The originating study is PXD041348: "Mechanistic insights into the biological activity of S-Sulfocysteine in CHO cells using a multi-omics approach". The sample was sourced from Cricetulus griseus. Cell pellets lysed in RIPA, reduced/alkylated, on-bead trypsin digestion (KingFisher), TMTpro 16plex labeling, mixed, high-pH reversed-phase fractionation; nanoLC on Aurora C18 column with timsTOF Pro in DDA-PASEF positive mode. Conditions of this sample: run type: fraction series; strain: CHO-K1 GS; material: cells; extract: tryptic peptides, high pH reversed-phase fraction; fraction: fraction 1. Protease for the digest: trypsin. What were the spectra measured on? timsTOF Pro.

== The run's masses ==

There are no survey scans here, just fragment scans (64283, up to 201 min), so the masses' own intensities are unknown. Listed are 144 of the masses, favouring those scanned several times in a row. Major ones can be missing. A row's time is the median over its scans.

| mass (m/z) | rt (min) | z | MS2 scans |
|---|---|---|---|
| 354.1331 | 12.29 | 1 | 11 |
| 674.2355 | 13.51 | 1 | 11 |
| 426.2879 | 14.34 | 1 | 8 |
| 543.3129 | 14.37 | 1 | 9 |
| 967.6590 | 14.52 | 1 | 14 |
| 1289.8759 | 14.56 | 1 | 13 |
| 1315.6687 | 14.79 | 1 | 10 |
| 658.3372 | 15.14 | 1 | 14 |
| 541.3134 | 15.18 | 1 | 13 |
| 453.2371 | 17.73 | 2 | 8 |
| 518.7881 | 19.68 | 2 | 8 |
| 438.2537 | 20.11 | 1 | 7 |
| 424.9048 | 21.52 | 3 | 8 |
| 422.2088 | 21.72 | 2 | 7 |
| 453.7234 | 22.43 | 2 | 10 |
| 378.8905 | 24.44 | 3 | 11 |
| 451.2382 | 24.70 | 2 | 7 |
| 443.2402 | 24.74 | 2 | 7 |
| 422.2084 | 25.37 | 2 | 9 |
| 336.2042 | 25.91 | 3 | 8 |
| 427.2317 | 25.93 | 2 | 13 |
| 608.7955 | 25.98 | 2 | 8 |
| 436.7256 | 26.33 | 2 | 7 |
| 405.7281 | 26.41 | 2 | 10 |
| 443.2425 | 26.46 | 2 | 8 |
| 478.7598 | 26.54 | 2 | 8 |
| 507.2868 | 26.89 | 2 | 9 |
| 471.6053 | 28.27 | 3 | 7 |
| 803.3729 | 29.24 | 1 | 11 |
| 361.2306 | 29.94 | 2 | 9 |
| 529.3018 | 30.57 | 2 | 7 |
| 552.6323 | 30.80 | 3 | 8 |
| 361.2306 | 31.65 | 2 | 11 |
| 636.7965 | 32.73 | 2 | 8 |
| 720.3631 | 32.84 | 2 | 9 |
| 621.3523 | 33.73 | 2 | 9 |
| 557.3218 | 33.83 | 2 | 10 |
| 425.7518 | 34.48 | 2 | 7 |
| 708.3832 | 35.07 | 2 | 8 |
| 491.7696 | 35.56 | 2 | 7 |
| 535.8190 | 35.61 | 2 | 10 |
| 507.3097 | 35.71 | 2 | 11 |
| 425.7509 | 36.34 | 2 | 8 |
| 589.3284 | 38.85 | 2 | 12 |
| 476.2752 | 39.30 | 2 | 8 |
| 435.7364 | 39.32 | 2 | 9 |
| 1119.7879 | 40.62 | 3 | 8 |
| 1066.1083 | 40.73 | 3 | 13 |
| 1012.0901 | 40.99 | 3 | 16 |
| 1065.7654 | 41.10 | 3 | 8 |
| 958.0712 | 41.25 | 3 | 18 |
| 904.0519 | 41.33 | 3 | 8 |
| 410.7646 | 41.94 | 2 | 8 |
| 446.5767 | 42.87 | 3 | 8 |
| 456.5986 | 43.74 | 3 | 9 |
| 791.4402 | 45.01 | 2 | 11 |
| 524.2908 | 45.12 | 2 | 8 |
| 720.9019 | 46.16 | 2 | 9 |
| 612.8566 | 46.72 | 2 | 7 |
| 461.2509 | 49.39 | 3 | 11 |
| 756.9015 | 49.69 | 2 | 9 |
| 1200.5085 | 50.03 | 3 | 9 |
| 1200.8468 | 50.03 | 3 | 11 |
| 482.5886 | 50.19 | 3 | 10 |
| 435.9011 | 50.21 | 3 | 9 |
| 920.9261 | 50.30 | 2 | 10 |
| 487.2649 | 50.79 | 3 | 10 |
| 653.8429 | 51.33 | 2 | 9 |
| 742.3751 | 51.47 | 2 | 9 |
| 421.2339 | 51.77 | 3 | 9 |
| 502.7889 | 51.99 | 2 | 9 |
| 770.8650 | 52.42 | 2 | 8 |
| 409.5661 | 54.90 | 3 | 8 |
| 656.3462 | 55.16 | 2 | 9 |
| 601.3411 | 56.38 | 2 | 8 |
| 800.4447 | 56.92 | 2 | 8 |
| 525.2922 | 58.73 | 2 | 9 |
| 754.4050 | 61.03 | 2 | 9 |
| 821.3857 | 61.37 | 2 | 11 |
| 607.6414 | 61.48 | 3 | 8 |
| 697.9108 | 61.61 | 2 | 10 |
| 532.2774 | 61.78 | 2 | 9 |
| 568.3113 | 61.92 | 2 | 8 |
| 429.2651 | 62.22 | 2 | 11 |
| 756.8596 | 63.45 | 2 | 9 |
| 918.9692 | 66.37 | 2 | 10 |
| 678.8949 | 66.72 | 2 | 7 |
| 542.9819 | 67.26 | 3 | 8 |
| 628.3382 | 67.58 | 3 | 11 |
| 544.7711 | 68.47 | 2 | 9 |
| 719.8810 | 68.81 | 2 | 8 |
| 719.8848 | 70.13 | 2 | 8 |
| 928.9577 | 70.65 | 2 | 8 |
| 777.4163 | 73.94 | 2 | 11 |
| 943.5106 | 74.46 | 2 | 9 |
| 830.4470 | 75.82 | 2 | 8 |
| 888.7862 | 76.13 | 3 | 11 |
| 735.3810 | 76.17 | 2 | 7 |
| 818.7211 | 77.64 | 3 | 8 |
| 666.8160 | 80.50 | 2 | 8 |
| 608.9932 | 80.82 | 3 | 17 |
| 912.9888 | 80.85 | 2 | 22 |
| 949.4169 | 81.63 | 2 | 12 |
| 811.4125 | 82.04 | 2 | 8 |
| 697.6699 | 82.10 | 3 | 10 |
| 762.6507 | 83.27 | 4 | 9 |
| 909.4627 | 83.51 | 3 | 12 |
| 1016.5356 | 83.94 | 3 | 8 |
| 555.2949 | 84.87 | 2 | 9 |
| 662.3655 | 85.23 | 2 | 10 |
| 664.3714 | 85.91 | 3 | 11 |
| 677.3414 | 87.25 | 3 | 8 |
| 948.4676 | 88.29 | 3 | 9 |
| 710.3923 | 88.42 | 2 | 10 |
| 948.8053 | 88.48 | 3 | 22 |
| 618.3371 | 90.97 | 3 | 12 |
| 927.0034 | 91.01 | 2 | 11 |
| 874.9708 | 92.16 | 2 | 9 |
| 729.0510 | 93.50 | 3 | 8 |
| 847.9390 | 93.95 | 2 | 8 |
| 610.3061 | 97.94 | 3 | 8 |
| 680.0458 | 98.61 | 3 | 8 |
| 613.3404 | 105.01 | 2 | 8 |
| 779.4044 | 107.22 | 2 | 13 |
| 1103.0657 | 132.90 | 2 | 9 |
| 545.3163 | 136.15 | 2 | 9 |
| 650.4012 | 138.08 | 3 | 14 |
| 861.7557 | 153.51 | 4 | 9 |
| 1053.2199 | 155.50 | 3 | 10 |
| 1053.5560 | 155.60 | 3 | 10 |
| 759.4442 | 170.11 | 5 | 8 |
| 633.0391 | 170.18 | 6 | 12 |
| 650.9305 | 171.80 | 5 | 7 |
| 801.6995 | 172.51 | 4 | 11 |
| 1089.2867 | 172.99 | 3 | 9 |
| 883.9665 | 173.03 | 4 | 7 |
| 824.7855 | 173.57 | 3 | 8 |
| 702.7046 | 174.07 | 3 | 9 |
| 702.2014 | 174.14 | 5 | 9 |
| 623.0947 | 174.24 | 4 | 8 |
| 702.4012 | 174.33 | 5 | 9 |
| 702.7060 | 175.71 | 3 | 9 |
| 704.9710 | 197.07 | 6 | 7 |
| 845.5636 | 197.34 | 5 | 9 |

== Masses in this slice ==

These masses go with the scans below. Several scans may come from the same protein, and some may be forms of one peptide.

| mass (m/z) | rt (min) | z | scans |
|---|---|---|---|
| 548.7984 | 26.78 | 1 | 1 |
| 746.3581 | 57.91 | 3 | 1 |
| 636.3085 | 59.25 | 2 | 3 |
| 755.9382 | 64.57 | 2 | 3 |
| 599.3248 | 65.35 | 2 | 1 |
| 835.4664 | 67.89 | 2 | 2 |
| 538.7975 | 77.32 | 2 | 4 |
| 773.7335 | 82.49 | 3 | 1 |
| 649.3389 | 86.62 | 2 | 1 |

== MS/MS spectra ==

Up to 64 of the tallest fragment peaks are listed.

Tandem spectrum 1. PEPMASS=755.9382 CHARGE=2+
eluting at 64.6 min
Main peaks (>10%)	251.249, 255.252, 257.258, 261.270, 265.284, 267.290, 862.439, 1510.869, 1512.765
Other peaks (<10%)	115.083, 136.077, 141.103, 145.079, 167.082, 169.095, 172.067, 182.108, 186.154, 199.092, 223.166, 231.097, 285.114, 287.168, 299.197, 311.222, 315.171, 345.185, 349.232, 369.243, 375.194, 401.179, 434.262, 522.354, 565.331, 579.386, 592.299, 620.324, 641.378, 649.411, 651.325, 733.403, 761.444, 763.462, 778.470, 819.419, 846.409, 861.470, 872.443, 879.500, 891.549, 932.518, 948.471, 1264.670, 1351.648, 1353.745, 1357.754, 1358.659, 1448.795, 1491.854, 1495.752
Fragment ions: 522.354 = y2 +AK[+304.2071], 579.386 = y3 +G, 778.470 = y5 +QA, 891.549 = y6 +I, 434.262 = b1 +[+304.2071]-E, 620.324 = b3 +GE, 733.403 = b4 +I, 861.470 = b5 +Q, 932.518 = b6 +A, 761.444 = y5-NH3
Assignment: [+304.2071]-EGEIQAGAK[+304.2071]
How sure: strong
Close rivals: -
From: Cytoplasmic dynein 1 intermediate chain 2 (Dync1i2, A0A8C2LAW3)

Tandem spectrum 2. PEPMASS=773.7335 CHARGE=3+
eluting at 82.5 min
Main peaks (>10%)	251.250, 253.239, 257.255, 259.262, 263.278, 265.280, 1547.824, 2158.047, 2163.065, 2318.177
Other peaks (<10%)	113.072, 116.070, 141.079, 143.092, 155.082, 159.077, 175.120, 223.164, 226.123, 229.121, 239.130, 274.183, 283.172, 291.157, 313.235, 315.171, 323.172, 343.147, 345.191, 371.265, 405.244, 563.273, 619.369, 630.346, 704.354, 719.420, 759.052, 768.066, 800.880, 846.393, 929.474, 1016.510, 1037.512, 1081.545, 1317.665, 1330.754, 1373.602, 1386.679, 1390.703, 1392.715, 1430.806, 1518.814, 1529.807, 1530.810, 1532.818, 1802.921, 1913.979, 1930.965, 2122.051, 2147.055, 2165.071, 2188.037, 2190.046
Fragment ions: 175.120 = y1 +R, 846.393 = y8, 800.880 = y15++, 719.420 = b4, 1802.921 = b14, 1037.512 = b17++ +EAA, 1913.979 = b15-H2O, 768.066 = p-NH3+++
Assignment: [+304.2071]-TLAEINANRADAEEEAAAR
How sure: strong
Close rivals: -
From: Cytoplasmic dynein 1 intermediate chain 2 (Dync1i2, A0A8C2LAW3)

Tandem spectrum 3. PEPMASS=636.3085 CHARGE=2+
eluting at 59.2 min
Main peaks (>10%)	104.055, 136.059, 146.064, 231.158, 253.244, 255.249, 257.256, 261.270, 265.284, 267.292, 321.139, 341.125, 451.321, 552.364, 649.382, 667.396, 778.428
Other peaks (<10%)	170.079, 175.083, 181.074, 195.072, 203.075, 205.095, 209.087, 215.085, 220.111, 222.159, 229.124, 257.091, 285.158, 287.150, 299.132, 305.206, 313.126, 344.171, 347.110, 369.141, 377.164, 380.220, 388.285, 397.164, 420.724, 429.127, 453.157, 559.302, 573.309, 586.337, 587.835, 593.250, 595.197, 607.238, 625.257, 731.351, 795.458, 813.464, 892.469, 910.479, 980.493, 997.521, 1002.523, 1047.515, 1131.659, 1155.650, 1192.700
Fragment ions: 451.321 = y1 +K[+304.2071], 552.364 = y2 +T, 667.396 = y3 +D, 795.458 = y4 +Q, 910.479 = y5 +D, 997.521 = y6 +S, 649.382 = y3-H2O, 778.428 = y4-NH3, 892.469 = y5-H2O, 980.493 = y6-NH3, 257.091 = b2-H2O, 146.064 = a1, 104.055 = M immonium
Assignment: [+42.0106]-MTSDQDTK[+304.2071]
How sure: very strong
Close rivals: -
From: La-related protein 4B isoform X1 (Larp4b, A0A9J7FI18)

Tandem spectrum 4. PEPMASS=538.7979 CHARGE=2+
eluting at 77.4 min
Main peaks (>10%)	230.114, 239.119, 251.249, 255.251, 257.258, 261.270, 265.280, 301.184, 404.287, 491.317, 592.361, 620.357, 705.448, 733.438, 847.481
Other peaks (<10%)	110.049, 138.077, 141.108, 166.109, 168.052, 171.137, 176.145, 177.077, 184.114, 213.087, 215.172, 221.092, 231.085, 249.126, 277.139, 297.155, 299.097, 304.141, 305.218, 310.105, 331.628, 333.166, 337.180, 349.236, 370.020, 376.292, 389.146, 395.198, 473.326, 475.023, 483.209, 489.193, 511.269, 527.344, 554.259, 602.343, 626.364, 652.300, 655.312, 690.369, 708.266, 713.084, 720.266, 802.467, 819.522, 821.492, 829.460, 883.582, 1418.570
Fragment ions: 230.114 = y2 +PN, 404.287 = b1 +[+304.2071]-V, 491.317 = b2 +S, 620.357 = b3 +E, 733.438 = b4 +L, 847.481 = b5 +N, 213.087 = y2-NH3, 655.312 = y6-H2O, 602.343 = b3-H2O, 829.460 = b5-H2O, 376.292 = a1, 592.361 = a3, 705.448 = a4
Assignment: [+304.2071]-VSELNPN
How sure: strong
Close rivals: -
From: La-related protein 4B isoform X1 (Larp4b, A0A9J7FI18)

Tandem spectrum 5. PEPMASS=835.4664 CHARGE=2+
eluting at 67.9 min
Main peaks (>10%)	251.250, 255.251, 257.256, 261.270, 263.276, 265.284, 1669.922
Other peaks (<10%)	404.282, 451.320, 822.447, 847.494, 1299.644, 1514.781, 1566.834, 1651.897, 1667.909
Fragment ions: 451.320 = y1 +K[+304.2071], 404.282 = b1 +[+304.2071]-V, 847.494 = b5, 1669.922 = p
Assignment: [+304.2071]-VTQVDNEEK[+304.2071]
How sure: strong
Close rivals: -
From: Transmembrane protein (H671_1g1575, A0A061ILR6)

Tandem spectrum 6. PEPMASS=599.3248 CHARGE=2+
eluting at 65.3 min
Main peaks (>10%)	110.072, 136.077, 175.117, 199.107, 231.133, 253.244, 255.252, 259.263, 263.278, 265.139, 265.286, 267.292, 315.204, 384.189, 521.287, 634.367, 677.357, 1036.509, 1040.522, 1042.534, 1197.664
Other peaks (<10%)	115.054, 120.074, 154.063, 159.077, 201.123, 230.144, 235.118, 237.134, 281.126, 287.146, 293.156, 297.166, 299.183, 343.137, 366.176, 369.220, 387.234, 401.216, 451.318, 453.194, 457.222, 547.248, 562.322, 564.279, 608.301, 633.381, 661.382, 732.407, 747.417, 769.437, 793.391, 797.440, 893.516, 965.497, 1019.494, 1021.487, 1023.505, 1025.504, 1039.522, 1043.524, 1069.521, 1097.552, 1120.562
Fragment ions: no ion series assigned
Assignment: none found

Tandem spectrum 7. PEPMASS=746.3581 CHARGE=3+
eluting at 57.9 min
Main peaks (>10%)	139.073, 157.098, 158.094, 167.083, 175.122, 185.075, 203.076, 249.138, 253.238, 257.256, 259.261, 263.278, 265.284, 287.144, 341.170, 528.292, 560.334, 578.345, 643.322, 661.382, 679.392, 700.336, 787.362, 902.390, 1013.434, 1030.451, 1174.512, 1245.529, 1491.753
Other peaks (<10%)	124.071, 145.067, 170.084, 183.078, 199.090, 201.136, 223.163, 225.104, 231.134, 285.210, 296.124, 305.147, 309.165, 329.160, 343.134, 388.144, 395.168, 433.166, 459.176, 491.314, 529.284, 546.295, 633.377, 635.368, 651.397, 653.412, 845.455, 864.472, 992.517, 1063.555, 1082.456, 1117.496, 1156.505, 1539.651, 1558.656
Fragment ions: 175.122 = y1 +R, 528.292 = y6, 643.322 = y7 +D, 700.336 = y8 +G, 787.362 = y9 +S, 902.390 = y10 +D, 1030.451 = y11 +Q, 1117.496 = y12 +S, 1174.512 = y13 +G, 1245.529 = y14 +A, 1558.656 = y17 +PSE, 491.314 = b2 +[+304.2071]-SV, 578.345 = b3 +S, 679.392 = b4 +T, 992.517 = b7 +PSE, 1063.555 = b8 +A, 158.094 = y1-NH3, 1013.434 = y11-NH3, 1156.505 = y13-H2O, 560.334 = b3-H2O, 661.382 = b4-H2O, 845.455 = b6-H2O, 651.397 = a4, 157.098 = internal-VG, 388.144 = internal-GSQD
Assignment: [+304.2071]-SVSTPSEAGSQDSGDGAVGS[-18.0106]R
How sure: moderate
Close rivals: [+304.2071]-SVSTPSEAGSQDSGD[-18.0106]GAVGSR (very weak)
From: Cytoplasmic dynein 1 intermediate chain 2 (Dync1i2, A0A8C2LAW3)

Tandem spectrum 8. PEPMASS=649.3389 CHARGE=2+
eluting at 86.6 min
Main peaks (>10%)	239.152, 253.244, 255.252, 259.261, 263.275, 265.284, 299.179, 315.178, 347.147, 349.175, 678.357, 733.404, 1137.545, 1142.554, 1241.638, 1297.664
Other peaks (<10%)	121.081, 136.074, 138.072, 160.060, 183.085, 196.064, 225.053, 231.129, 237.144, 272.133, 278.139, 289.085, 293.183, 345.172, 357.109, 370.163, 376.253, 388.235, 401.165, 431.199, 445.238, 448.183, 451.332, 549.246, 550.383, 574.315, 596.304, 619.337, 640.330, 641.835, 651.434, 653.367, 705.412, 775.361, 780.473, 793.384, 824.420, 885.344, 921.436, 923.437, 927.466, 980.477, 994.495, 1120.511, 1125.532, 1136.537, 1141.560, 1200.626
Fragment ions: 678.357 = y5, 793.384 = y6 +D, 376.253 = b1 +[+304.2071]-A, 733.404 = b4 +EDL, 272.133 = y2-NH3, 775.361 = y6-H2O, 705.412 = a4, 640.330 = p-H2O++, 1297.664 = p
Assignment: [+304.2071]-AEDLFENR
How sure: strong
Close rivals: -
From: La-related protein 4B isoform X1 (Larp4b, A0A9J7FI18)

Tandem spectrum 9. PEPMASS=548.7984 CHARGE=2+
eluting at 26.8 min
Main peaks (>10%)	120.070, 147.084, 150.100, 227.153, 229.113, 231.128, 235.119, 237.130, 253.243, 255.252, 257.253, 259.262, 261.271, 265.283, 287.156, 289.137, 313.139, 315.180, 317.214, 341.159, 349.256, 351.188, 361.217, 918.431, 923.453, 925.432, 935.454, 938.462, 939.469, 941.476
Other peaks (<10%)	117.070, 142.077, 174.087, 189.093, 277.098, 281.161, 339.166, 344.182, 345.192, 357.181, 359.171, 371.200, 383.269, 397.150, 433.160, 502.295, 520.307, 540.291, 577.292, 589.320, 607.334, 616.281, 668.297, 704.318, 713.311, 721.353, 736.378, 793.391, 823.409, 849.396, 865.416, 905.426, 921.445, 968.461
Fragment ions: 361.217 = y3 +SVR, 577.292 = y5 +SE, 721.353 = y7 +GS, 520.307 = b3 +[+304.2071]-AGS, 607.334 = b4 +S, 736.378 = b5 +E, 823.409 = b6 +S, 704.318 = y7-NH3, 502.295 = b3-H2O, 589.320 = b4-H2O, 540.291 = p-NH3++
Assignment: [+304.2071]-AGSSESVR
How sure: strong
Close rivals: -
From: Complement C1r subcomponent (C1r, G3GUR1)

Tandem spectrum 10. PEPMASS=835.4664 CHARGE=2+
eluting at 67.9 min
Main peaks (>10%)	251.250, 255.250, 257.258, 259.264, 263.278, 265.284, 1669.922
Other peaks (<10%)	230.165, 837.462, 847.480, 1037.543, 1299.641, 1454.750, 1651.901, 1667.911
Fragment ions: 1037.543 = y6, 847.480 = b5, 1669.922 = p
Assignment: [+304.2071]-VTQVDNEEK[+304.2071]
How sure: strong
Close rivals: -
From: Transmembrane protein (H671_1g1575, A0A061ILR6)

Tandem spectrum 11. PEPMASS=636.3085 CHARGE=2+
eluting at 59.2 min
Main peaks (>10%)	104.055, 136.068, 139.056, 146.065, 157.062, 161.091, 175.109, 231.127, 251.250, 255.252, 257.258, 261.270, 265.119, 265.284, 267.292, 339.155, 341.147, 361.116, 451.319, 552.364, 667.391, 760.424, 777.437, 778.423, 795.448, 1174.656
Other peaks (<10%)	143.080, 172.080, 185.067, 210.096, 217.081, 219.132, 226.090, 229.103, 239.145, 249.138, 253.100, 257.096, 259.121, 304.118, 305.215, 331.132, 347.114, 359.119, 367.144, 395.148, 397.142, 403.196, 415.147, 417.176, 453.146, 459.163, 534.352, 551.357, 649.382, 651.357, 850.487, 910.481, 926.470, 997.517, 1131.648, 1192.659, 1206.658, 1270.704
The same precursor as scan 3 and at about the same time. Shared peaks include scan 3's y1, y2, y3, y4, y5 and y6.
Fragment ions: 451.319 = y1 +K[+304.2071], 552.364 = y2 +T, 667.391 = y3 +D, 795.448 = y4 +Q, 910.481 = y5 +D, 997.517 = y6 +S, 534.352 = y2-H2O, 649.382 = y3-H2O, 777.437 = y4-H2O, 778.423 = y4-NH3, 257.096 = b2-H2O, 146.065 = a1, 359.119 = internal-DQD, 104.055 = M immonium, 305.215 = whole tag
Assignment: [+42.0106]-MTSDQDTK[+304.2071]
How sure: very strong
Close rivals: -
From: La-related protein 4B isoform X1 (Larp4b, A0A9J7FI18)

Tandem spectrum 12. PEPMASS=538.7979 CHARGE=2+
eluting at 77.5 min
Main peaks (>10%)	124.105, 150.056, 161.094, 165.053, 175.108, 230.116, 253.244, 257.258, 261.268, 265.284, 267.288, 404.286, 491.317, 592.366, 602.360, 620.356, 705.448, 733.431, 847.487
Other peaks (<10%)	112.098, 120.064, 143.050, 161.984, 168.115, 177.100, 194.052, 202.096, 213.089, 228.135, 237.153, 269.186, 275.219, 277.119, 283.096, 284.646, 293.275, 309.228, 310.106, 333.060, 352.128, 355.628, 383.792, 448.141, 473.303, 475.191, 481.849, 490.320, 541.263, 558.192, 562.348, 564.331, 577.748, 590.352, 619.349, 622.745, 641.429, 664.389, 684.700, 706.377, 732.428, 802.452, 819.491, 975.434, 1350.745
The same precursor as scan 4 and at about the same time. Shared peaks include that scan's b1, b2, b3, b4, b5 and y2.
Fragment ions: 230.116 = y2 +PN, 404.286 = b1 +[+304.2071]-V, 491.317 = b2 +S, 620.356 = b3 +E, 733.431 = b4 +L, 847.487 = b5 +N, 213.089 = y2-NH3, 473.303 = b2-H2O, 592.366 = a3, 705.448 = a4, 819.491 = a5
Assignment: [+304.2071]-VSELNPN
How sure: strong
Close rivals: -
From: La-related protein 4B isoform X1 (Larp4b, A0A9J7FI18)

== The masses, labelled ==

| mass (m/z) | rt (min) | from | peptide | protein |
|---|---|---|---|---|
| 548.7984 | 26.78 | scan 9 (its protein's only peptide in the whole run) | [+304.2071]-AGSSESVR | C1r (rests on one peptide) |
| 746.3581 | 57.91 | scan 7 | [+304.2071]-SVSTPSEAGSQDSGDGAVGS[-18.0106]R (site uncertain) | Dync1i2 |
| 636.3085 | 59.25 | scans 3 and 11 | [+42.0106]-MTSDQDTK[+304.2071] | Larp4b |
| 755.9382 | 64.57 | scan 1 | [+304.2071]-EGEIQAGAK[+304.2071] | Dync1i2 |
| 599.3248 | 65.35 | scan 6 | no label | - |
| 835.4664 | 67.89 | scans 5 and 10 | [+304.2071]-VTQVDNEEK[+304.2071] | Transmembrane protein (A0A061ILR6) |
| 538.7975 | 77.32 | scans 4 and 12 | [+304.2071]-VSELNPN | Larp4b |
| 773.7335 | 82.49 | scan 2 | [+304.2071]-TLAEINANRADAEEEAAAR | Dync1i2 |
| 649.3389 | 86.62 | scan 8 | [+304.2071]-AEDLFENR | Larp4b |

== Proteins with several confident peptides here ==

- Scans 1, 2 and 7: 3 peptides of Cytoplasmic dynein 1 intermediate chain 2 (Dync1i2, A0A8C2LAW3). These scans cover residues 92-112, 256-264 and 617-635 of its 638 residues.
- Scans 3, 4, 8, 11 and 12: 3 peptides of La-related protein 4B isoform X1 (Larp4b, A0A9J7FI18). These scans cover residues 1-8, 76-82 and 568-575 of its 760 residues.